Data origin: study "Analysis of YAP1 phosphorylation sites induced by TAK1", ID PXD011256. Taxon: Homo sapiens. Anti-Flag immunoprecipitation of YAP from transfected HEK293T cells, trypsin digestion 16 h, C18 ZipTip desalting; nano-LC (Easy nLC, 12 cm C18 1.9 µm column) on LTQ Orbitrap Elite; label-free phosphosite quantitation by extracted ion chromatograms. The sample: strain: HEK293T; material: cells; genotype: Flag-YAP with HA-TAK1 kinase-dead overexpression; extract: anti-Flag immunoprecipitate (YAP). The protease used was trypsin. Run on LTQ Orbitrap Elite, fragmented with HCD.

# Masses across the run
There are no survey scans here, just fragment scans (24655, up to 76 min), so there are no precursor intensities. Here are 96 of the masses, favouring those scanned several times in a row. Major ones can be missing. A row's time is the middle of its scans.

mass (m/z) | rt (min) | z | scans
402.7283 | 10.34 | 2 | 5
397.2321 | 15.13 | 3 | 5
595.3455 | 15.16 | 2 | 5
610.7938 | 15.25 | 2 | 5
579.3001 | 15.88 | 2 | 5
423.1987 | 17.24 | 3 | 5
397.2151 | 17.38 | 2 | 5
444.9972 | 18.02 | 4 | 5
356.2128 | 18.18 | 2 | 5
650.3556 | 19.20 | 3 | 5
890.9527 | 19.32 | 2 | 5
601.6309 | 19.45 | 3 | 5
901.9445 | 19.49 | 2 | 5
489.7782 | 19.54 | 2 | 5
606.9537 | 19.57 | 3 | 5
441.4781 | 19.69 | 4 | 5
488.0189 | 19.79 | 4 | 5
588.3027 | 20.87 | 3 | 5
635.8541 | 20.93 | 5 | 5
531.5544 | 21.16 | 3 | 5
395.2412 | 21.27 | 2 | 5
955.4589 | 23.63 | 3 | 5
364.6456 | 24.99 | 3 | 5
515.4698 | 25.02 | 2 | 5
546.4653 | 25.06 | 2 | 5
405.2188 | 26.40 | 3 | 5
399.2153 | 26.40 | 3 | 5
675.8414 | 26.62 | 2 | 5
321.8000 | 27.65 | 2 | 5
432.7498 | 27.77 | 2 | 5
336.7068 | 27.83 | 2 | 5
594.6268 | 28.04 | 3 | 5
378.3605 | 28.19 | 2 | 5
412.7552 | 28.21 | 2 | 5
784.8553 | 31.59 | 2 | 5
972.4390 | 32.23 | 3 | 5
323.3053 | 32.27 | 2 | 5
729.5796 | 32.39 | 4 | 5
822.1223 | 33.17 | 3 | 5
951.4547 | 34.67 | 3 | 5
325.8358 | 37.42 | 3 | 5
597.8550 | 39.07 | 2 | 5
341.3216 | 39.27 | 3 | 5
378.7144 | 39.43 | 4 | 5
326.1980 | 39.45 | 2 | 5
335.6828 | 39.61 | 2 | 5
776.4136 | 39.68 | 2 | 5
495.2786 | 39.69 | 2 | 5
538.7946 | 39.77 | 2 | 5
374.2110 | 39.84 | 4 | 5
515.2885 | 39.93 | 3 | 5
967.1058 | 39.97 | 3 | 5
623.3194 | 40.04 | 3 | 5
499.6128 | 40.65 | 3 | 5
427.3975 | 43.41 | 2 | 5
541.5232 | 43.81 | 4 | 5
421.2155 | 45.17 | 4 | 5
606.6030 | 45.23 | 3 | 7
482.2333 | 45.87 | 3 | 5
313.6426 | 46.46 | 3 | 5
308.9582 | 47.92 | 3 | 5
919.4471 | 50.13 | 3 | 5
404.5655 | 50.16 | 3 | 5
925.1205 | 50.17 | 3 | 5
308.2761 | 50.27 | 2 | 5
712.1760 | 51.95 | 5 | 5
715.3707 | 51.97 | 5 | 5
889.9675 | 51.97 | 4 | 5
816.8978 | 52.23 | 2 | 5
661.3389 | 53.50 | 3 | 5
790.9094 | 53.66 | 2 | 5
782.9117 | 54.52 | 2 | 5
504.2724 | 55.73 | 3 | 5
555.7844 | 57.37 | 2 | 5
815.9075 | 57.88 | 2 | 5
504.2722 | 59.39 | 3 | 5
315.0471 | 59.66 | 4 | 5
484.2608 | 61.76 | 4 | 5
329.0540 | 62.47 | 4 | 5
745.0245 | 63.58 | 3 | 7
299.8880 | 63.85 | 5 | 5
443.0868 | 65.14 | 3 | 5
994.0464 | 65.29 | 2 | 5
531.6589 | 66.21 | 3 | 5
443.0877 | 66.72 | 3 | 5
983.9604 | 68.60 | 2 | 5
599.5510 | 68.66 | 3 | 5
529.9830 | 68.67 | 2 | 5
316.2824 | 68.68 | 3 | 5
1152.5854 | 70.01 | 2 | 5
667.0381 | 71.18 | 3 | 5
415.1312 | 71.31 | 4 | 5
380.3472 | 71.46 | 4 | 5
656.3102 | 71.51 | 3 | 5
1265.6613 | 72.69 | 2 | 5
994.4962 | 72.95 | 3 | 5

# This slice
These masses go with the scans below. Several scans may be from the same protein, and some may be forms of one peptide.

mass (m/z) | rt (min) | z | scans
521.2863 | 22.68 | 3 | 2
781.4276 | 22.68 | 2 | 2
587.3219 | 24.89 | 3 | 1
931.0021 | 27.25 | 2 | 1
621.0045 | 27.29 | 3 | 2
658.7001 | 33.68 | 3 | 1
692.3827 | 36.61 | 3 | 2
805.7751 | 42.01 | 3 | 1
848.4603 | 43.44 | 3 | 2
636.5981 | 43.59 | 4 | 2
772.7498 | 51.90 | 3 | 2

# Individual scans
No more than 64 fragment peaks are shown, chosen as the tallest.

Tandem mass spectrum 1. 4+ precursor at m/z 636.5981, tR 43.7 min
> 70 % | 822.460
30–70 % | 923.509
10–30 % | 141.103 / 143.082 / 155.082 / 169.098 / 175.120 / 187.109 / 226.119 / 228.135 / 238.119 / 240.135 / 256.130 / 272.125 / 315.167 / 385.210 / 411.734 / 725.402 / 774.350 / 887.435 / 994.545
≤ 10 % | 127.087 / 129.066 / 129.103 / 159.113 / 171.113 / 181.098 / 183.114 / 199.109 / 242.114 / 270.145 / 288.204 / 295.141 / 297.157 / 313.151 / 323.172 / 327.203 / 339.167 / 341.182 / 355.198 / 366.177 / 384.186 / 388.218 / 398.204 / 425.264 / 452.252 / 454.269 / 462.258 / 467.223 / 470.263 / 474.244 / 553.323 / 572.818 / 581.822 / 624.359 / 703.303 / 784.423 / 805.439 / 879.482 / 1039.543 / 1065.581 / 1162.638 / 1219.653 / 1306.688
Labelled peaks:
mz,ion
127.087,int(PG-28)
129.066,b2
141.103,int(PA-28)
143.082,int(AA)
155.082,int(PG)
159.113,int(VS-28)
169.098,int(PA)
171.113,int(AV)
175.120,y1
181.098,int(TP-18)
187.109,int(VS)
199.109,int(TP)
226.119,int(GPA)
228.135,b3
238.119,int(PGT-18)
240.135,int(PAA)
242.114,int(SPG)
256.130,int(PGT)
270.145,int(ATP)
288.204,y2
297.157,b4-18
313.151,int(SGPA)
315.167,b4
341.182,int(VSPG)
355.198,int(AVSP)
388.218,y11^3+
398.204,int(PTAQ)
411.734,y7^2+
425.264,y3
454.269,int(PTGVV)
462.258,y8^2+
470.263,int(PGTLT)
553.323,y4
572.818,y11-18^2+
581.822,y11^2+
624.359,y5
725.402,y6
784.423,b9
805.439,y7-17
822.460,y7
923.509,y8
994.545,y9
1039.543,b12
1065.581,y10
1162.638,y11
1219.653,y12
1306.688,y13
Proposed peptide: GAVSPGTLTPTGVVSGPAATPTAQHLR, high, 99%
Source protein: Transcriptional coactivator YAP1 (YAP1, P46937)

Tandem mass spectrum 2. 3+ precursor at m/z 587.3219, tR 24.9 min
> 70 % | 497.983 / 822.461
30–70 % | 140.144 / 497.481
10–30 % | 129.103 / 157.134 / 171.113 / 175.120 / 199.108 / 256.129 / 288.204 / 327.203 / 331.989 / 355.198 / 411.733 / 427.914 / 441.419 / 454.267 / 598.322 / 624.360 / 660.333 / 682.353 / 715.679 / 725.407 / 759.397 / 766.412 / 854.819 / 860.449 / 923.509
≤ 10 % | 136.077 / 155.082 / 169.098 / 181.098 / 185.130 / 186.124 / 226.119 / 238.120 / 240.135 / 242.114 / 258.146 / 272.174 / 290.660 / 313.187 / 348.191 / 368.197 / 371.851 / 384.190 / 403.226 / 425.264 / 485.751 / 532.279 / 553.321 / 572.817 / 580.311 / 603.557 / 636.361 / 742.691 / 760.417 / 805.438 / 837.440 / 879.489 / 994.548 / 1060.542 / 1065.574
Relative to scan 1, this peptide measures about 783.42 Da lighter. The peaks in common include that scan's y4, y5, y6, y7, y7^2+, y8, y9 and y10. Moved by the same mass: that scan's b12 to 256.129 (b3 here).
Labelled peaks:
mz,ion
155.082,int(GP)
169.098,int(PA)
171.113,a2
175.120,y1
181.098,b2-18
199.108,b2
226.119,int(GPA)
238.120,b3-18
240.135,int(PAA)
242.114,int(SGP)
256.129,b3
258.146,int(TGV)
288.204,y2
327.203,a4
355.198,b4
411.733,y7^2+
425.264,y3
454.267,b5
553.321,y4
572.817,y11-18^2+
580.311,b7-18
598.322,b7
624.360,y5
725.407,y6
766.412,b9
805.438,y7-17
822.461,y7
923.509,y8
994.548,y9
1065.574,y10
Proposed peptide: PTGVVSGPAATPTAQHLR, high, 99%
Source protein: Transcriptional coactivator YAP1 (YAP1, P46937)

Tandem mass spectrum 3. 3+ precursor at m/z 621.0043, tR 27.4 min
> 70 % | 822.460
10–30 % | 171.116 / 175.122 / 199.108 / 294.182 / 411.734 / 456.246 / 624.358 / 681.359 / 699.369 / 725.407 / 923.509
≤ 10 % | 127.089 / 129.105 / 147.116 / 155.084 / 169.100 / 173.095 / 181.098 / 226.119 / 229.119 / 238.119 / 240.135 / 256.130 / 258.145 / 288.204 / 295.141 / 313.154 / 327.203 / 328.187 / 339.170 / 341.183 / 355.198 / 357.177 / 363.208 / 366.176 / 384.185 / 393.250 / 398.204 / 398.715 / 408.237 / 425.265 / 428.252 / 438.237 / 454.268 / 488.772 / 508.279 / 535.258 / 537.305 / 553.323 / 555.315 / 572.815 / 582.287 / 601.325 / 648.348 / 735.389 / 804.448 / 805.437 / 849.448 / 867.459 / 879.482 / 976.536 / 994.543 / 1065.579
Against scan 2, this peptide measures about 101.05 Da heavier. Shared peaks include that scan's y4, y5, y6, y7, y7^2+, y8, y9 and y10. Shifted by that mass: that scan's b3 to 357.177 (b4 here), b4 to 456.246 (b5 here), b5 to 555.315 (b6 here), b7 to 699.369 (b8 here), b9 to 867.459 (b10 here).
Labelled peaks:
mz,ion
171.116,a2
175.122,y1
181.098,b2-18
199.108,b2
226.119,int(GPA)
238.119,int(PTG-18)
240.135,int(PAA)
256.130,int(PTG)
258.145,int(TGV)
288.204,y2
339.170,b4-18
341.183,int(VSGP)
355.198,int(PTGV)
357.177,b4
363.208,y6^2+
398.204,int(PTAQ)
408.237,y3-17
411.734,y7^2+
425.265,y3
428.252,a5
438.237,b5-18
454.268,int(PTGVV)
456.246,b5
488.772,y9-18^2+
537.305,b6-18
553.323,y4
555.315,b6
572.815,y11-18^2+
601.325,y12-18^2+
624.358,y5
648.348,int(PTAQHL)
681.359,b8-18
699.369,b8
725.407,y6
804.448,y7-18
805.437,y7-17
822.460,y7
849.448,b10-18
867.459,b10
923.509,y8
976.536,y9-18
994.543,y9
1065.579,y10
Proposed peptide: TPTGVVSGPAATPTAQHLR, high, 98%
Source protein: Transcriptional coactivator YAP1 (YAP1, P46937)

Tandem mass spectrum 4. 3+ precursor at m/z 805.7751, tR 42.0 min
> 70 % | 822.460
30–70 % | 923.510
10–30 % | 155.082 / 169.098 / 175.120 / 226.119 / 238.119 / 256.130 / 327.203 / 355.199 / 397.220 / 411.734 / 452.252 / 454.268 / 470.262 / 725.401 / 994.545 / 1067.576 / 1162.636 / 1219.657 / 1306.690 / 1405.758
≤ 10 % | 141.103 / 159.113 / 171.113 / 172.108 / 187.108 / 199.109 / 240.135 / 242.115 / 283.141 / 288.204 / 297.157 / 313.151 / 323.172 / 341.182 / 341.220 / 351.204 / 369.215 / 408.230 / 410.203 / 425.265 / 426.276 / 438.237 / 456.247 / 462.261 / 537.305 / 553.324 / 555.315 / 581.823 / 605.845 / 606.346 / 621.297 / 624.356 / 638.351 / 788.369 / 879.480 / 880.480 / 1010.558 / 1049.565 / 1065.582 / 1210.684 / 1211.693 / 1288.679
Against scan 1, this peptide measures about 128.06 Da lighter. Recurring here: scan 1's y8, y8^2+, y9, y10, y11, y11^2+, y12 and y13. Moved by the same mass: that scan's b4 to 187.108 (b2 here).
Labelled peaks:
mz,ion
155.082,int(PG)
159.113,a2
169.098,b2-18
171.113,int(TP-28)
175.120,y1
187.108,b2
199.109,int(TP)
226.119,int(GPA)
238.119,int(PGT-18)
240.135,int(PAA)
242.115,int(SPG)
256.130,int(PGT)
288.204,y2
297.157,int(GPAA)
313.151,int(SGPA)
323.172,b4-18
341.182,b4
355.199,int(PTGV)
369.215,int(PGTL)
411.734,y7^2+
425.265,y3
438.237,int(PAATP)
454.268,int(PTGVV)
462.261,y8^2+
470.262,int(PGTLT)
537.305,b6-18
553.324,y4
555.315,b6
581.823,y11^2+
624.356,y5
638.351,b7-18
725.401,y6
822.460,y7
880.480,y18^2+
923.510,y8
994.545,y9
1010.558,b11
1065.582,y10
1162.636,y11
1219.657,y12
1288.679,y13-18
1306.690,y13
1405.758,y14
Proposed peptide: VSPGTLTPTGVVSGPAATPTAQHLR, high, 98%
Source protein: Transcriptional coactivator YAP1 (YAP1, P46937)

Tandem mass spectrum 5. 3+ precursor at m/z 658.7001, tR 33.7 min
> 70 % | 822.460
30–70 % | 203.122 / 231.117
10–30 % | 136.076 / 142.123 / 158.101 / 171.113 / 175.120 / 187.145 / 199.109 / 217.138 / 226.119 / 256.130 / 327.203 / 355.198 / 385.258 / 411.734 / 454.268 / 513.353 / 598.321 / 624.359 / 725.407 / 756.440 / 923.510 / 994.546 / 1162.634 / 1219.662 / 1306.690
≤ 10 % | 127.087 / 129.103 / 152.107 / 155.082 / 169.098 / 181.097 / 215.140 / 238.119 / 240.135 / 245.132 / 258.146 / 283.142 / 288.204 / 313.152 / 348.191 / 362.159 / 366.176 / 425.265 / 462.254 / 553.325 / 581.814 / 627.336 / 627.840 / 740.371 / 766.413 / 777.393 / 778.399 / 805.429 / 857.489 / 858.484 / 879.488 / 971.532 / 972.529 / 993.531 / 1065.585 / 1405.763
Relative to scan 3, the neutral mass is about 113.09 Da heavier. Recurring here: that scan's y4, y5, y6, y7, y7^2+, y8, y9 and y10.
Labelled peaks:
mz,ion
175.120,y1
187.145,a2
215.140,b2
226.119,int(GPA)
238.119,int(PTG-18)
240.135,int(PAA)
256.130,int(PTG)
258.146,int(TGV)
288.204,y2
313.152,int(SGPA)
355.198,int(PTGV)
411.734,y7^2+
425.265,y3
454.268,int(PTGVV)
462.254,y8^2+
553.325,y4
624.359,y5
725.407,y6
805.429,y7-17
822.460,y7
923.510,y8
994.546,y9
1065.585,y10
1162.634,y11
1219.662,y12
1306.690,y13
1405.763,y14
Proposed peptide: LTPTGVVSGPAATPTAQHLR, high, 99%
Source protein: Transcriptional coactivator YAP1 (YAP1, P46937)

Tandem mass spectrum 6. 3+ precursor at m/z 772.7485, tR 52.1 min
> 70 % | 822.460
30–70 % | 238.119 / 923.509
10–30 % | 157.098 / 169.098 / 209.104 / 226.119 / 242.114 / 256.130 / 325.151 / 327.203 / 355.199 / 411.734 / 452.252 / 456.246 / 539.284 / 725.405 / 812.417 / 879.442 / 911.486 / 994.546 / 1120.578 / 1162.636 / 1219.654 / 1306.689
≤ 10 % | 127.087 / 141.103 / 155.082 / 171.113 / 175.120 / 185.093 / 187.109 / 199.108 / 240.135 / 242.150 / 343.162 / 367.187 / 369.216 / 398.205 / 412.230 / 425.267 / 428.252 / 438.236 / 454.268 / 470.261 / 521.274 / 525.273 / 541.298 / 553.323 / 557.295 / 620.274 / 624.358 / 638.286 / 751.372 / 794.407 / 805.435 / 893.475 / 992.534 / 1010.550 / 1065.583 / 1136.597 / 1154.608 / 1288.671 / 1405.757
Relative to scan 4, the neutral mass is about 99.08 Da lighter. Recurring here: that scan's y7^2+, y8, y9, y10, y11, y12, y13 and y14. Moved by the same mass: that scan's b6 to 456.246 (b5 here), b11 to 911.486 (b10 here).
Labelled peaks:
mz,ion
127.087,int(PG-28)
141.103,int(PA-28)
155.082,int(PG)
157.098,a2
169.098,int(PA)
171.113,int(TP-28)
175.120,y1
185.093,b2
187.109,int(VS)
199.108,int(TP)
226.119,int(GPA)
238.119,int(PGT-18)
240.135,int(PAA)
242.114,b3
256.130,int(PGT)
325.151,b4-18
343.162,b4
355.199,int(PTGV)
369.216,int(PGTL)
398.205,int(PTAQ)
411.734,y7^2+
425.267,y3
428.252,a5
438.236,b5-18
454.268,int(PTGVV)
456.246,b5
470.261,int(PGTLT)
539.284,b6-18
541.298,int(PTGVVS)
553.323,y4
557.295,b6
624.358,y5
725.405,y6
794.407,b9-18
805.435,y7-17
812.417,b9
822.460,y7
893.475,b10-18
911.486,b10
923.509,y8
994.546,y9
1010.550,b11
1065.583,y10
1136.597,b13-18
1154.608,b13
1162.636,y11
1219.654,y12
1288.671,y13-18
1306.689,y13
1405.757,y14
Proposed peptide: SPGTLTPTGVVSGPAATPTAQHLR, high, 98%
Source protein: Transcriptional coactivator YAP1 (YAP1, P46937)

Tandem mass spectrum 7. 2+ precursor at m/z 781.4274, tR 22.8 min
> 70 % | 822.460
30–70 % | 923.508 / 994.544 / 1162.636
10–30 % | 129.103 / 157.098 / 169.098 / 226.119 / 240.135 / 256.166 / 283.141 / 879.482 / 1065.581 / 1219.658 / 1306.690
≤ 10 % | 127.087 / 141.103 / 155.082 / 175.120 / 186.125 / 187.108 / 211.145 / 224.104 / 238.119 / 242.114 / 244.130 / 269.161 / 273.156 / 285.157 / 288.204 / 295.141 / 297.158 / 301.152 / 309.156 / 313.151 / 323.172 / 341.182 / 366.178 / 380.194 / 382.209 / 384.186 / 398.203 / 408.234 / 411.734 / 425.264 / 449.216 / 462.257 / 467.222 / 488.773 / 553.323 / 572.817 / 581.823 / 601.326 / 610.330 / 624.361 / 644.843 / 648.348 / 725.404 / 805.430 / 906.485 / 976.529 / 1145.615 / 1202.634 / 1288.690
Compared with scan 2, this peptide measures about 198.10 Da lighter. Recurring here: that scan's y3, y4, y5, y6, y7, y8, y9 and y10. Shifted by that mass: that scan's b4 to 157.098 (b2 here), b5 to 256.166 (b3 here).
Labelled peaks:
mz,ion
127.087,int(GP-28)
129.103,a2
141.103,int(PA-28)
155.082,int(GP)
157.098,b2
169.098,int(PA)
175.120,y1
187.108,int(VS)
224.104,int(SGP-18)
226.119,int(GPA)
240.135,int(PAA)
242.114,int(SGP)
244.130,int(VSG)
256.166,b3
283.141,int(TAQ-18)
288.204,y2
297.158,int(GPAA)
301.152,int(TAQ)
313.151,int(SGPA)
341.182,int(VSGP)
382.209,b5-18
398.203,int(PTAQ)
408.234,y3-17
425.264,y3
462.257,y8^2+
488.773,y9-18^2+
553.323,y4
572.817,y11-18^2+
581.823,y11^2+
601.326,y12-18^2+
610.330,y12^2+
624.361,y5
644.843,y13-18^2+
648.348,int(PTAQHL)
725.404,y6
805.430,y7-17
822.460,y7
906.485,y8-17
923.508,y8
976.529,y9-18
994.544,y9
1065.581,y10
1145.615,y11-17
1162.636,y11
1202.634,y12-17
1219.658,y12
1288.690,y13-18
1306.690,y13
Proposed peptide: GVVSGPAATPTAQHLR, high, 99%
Source protein: Transcriptional coactivator YAP1 (YAP1, P46937)

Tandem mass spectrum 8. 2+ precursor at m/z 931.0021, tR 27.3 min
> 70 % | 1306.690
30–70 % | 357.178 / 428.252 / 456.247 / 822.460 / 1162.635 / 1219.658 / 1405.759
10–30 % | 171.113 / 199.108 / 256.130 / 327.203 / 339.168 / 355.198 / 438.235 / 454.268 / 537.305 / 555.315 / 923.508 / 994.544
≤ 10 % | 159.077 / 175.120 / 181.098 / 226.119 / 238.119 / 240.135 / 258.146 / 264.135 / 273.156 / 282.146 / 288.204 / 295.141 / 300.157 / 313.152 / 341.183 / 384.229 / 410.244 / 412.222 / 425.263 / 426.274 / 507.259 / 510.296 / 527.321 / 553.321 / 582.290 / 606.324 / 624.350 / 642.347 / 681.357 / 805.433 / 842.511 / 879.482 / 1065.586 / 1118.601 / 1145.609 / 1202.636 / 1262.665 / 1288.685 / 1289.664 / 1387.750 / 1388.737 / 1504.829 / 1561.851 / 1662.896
The same neutral mass as scan 3, at another charge and at about the same time. Recurring here: scan 3's y1, y2, y3, y4, y7, y8, y9 and y10.
Labelled peaks:
mz,ion
159.077,int(TG)
171.113,a2
175.120,y1
181.098,b2-18
199.108,b2
226.119,int(GPA)
238.119,int(PTG-18)
240.135,int(PAA)
256.130,int(PTG)
258.146,int(TGV)
282.146,b3-18
288.204,y2
300.157,b3
313.152,int(SGPA)
339.168,b4-18
341.183,int(VSGP)
355.198,int(PTGV)
357.178,b4
425.263,y3
428.252,a5
438.235,b5-18
454.268,int(PTGVV)
456.247,b5
527.321,a6
537.305,b6-18
553.321,y4
555.315,b6
642.347,b7
681.357,b8-18
805.433,y7-17
822.460,y7
923.508,y8
994.544,y9
1065.586,y10
1145.609,y11-17
1162.635,y11
1202.636,y12-17
1219.658,y12
1288.685,y13-18
1289.664,y13-17
1306.690,y13
1387.750,y14-18
1388.737,y14-17
1405.759,y14
1504.829,y15
1561.851,y16
1662.896,y17
Proposed peptide: TPTGVVSGPAATPTAQHLR, high, 99%
Source protein: Transcriptional coactivator YAP1 (YAP1, P46937)

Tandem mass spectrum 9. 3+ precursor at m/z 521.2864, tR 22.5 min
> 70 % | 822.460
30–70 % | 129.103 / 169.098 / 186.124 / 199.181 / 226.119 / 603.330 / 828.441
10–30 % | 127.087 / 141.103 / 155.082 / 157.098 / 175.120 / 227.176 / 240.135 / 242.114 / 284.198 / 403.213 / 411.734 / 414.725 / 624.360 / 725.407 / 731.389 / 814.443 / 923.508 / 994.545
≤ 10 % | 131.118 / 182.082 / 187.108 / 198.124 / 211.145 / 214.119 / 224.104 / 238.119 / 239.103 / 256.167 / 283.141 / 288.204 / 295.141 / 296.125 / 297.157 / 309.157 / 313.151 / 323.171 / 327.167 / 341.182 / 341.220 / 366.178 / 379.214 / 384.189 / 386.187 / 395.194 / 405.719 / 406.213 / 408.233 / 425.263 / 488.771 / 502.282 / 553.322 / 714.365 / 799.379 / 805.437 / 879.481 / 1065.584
Same neutral mass as scan 7, at another charge and at about the same time. Recurring here: scan 7's y3, y4, y5, y6, y7, y8, y9 and y10.
Labelled peaks:
mz,ion
129.103,a2
157.098,b2
175.120,y1
224.104,int(SGP-18)
226.119,int(GPA)
240.135,int(PAA)
242.114,int(SGP)
256.167,b3
288.204,y2
297.157,int(GPAA)
313.151,int(SGPA)
341.182,int(VSGP)
408.233,y3-17
411.734,y7^2+
425.263,y3
488.771,y9-18^2+
502.282,y15^3+
553.322,y4
624.360,y5
725.407,y6
805.437,y7-17
822.460,y7
923.508,y8
994.545,y9
1065.584,y10
Proposed peptide: GVVSGPAATPTAQHLR, high, 99%
Source protein: Transcriptional coactivator YAP1 (YAP1, P46937)

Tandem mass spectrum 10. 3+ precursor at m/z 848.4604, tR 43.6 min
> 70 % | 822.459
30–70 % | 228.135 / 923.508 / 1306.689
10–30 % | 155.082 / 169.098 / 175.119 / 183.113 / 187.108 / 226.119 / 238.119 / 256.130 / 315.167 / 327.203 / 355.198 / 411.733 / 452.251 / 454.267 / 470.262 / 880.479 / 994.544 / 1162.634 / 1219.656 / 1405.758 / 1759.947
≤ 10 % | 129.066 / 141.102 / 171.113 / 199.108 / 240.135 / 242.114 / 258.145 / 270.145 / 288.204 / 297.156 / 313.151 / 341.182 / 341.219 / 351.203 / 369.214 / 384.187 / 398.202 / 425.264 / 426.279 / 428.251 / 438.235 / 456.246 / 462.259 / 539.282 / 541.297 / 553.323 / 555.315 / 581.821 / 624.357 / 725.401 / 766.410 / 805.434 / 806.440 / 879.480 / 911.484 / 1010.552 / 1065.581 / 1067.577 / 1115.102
Same neutral mass as scan 1, at another charge and at about the same time. Shared peaks include that scan's y8, y8^2+, y9, y10, y11, y11^2+, y12 and y13.
Labelled peaks:
mz,ion
129.066,b2
141.102,int(PA-28)
155.082,int(PG)
169.098,int(PA)
171.113,int(AV)
175.119,y1
187.108,int(VS)
199.108,int(TP)
226.119,int(GPA)
228.135,b3
238.119,int(PGT-18)
240.135,int(PAA)
242.114,int(SPG)
256.130,int(PGT)
258.145,int(AVS)
270.145,int(ATP)
288.204,y2
297.156,b4-18
313.151,int(SGPA)
315.167,b4
341.182,int(VSPG)
355.198,int(AVSP)
369.214,int(PGTL)
398.202,int(PTAQ)
411.733,y7^2+
425.264,y3
438.235,int(PAATP)
454.267,int(PTGVV)
462.259,y8^2+
470.262,int(PGTLT)
539.282,int(PAATPT)
541.297,int(PTGVVS)
553.323,y4
581.821,y11^2+
624.357,y5
725.401,y6
766.410,b9-18
805.434,y7-17
822.459,y7
880.479,y18^2+
923.508,y8
994.544,y9
1065.581,y10
1115.102,y23^2+
1162.634,y11
1219.656,y12
1306.689,y13
1405.758,y14
1759.947,y18
Proposed peptide: GAVSPGTLTPTGVVSGPAATPTAQHLR, high, 99%
Source protein: Transcriptional coactivator YAP1 (YAP1, P46937)

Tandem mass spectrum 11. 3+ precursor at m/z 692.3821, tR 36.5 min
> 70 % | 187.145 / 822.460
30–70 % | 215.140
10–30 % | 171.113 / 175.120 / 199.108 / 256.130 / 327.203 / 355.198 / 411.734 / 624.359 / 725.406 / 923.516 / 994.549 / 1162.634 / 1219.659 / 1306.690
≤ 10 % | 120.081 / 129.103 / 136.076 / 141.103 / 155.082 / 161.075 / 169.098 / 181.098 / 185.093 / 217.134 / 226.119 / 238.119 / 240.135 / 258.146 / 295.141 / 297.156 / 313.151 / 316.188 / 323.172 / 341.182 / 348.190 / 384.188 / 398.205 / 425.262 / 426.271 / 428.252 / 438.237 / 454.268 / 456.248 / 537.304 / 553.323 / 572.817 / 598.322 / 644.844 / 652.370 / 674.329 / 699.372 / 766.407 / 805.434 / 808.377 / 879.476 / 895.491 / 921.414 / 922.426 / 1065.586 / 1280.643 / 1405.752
Against scan 5, this peptide measures about 101.05 Da heavier. Recurring here: that scan's y7^2+, y8, y9, y10, y11, y12, y13 and y14. Shifted by that mass: that scan's b2 to 316.188 (b3 here).
Labelled peaks:
mz,ion
141.103,int(PA-28)
155.082,int(GP)
169.098,int(PA)
171.113,int(TP-28)
175.120,y1
181.098,int(TP-18)
187.145,a2
199.108,int(TP)
215.140,b2
226.119,int(GPA)
238.119,int(PTG-18)
240.135,int(PAA)
256.130,int(PTG)
258.146,int(TGV)
297.156,int(GPAA)
313.151,int(SGPA)
316.188,b3
341.182,int(VSGP)
355.198,int(PTGV)
398.205,int(PTAQ)
411.734,y7^2+
425.262,y3
438.237,int(PAATP)
454.268,int(PTGVV)
553.323,y4
572.817,y11-18^2+
624.359,y5
644.844,y13-18^2+
652.370,b7-18
725.406,y6
805.434,y7-17
822.460,y7
895.491,b10-18
923.516,y8
994.549,y9
1065.586,y10
1162.634,y11
1219.659,y12
1306.690,y13
1405.752,y14
Proposed peptide: TLTPTGVVSGPAATPTAQHLR, high, 99%
Source protein: Transcriptional coactivator YAP1 (YAP1, P46937)

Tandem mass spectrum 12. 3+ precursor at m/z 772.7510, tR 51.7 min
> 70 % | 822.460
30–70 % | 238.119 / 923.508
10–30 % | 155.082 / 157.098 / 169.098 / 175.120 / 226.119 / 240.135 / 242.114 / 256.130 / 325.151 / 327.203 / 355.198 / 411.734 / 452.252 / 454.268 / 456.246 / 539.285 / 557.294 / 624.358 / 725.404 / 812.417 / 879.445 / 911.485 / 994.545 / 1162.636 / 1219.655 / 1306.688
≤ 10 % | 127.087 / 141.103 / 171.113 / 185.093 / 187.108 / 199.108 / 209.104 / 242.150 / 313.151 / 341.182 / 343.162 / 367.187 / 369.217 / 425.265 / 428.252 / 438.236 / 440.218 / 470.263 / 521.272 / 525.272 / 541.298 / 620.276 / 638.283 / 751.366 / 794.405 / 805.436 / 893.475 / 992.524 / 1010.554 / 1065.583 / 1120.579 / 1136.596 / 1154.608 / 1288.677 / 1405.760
Same precursor as scan 6 and at about the same time. Recurring here: scan 6's y7^2+, y8, y9, y10, y11, y12, y13 and y14.
Labelled peaks:
mz,ion
127.087,int(PG-28)
141.103,int(PA-28)
155.082,int(PG)
157.098,a2
169.098,int(PA)
171.113,int(TP-28)
175.120,y1
185.093,b2
187.108,int(VS)
199.108,int(TP)
226.119,int(GPA)
238.119,int(PGT-18)
240.135,int(PAA)
242.114,b3
256.130,int(PGT)
313.151,int(SGPA)
325.151,b4-18
341.182,int(VSGP)
343.162,b4
355.198,int(PTGV)
369.217,int(PGTL)
411.734,y7^2+
425.265,y3
428.252,a5
438.236,b5-18
454.268,int(PTGVV)
456.246,b5
470.263,int(PGTLT)
539.285,b6-18
541.298,int(PTGVVS)
557.294,b6
624.358,y5
725.404,y6
794.405,b9-18
805.436,y7-17
812.417,b9
822.460,y7
893.475,b10-18
911.485,b10
923.508,y8
994.545,y9
1010.554,b11
1065.583,y10
1136.596,b13-18
1154.608,b13
1162.636,y11
1219.655,y12
1288.677,y13-18
1306.688,y13
1405.760,y14
Proposed peptide: SPGTLTPTGVVSGPAATPTAQHLR, fairly high, 95%
Source protein: Transcriptional coactivator YAP1 (YAP1, P46937)

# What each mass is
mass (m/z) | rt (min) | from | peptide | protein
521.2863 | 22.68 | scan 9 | GVVSGPAATPTAQHLR | YAP1
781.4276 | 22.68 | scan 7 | GVVSGPAATPTAQHLR | YAP1
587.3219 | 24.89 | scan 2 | PTGVVSGPAATPTAQHLR | YAP1
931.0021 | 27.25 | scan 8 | TPTGVVSGPAATPTAQHLR | YAP1
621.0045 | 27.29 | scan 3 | TPTGVVSGPAATPTAQHLR | YAP1
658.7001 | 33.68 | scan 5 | LTPTGVVSGPAATPTAQHLR | YAP1
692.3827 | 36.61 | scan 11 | TLTPTGVVSGPAATPTAQHLR | YAP1
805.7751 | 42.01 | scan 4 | VSPGTLTPTGVVSGPAATPTAQHLR | YAP1
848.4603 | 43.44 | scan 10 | GAVSPGTLTPTGVVSGPAATPTAQHLR | YAP1
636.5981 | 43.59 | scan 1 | GAVSPGTLTPTGVVSGPAATPTAQHLR | YAP1
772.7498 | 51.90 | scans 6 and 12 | SPGTLTPTGVVSGPAATPTAQHLR | YAP1

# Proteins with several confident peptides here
- Scans 1, 2, 3, 4, 5, 6, 7, 8, 9, 10, 11 and 12: 8 peptides of Transcriptional coactivator YAP1 (YAP1, P46937). These scans cover residues 135-161 of its 504 residues.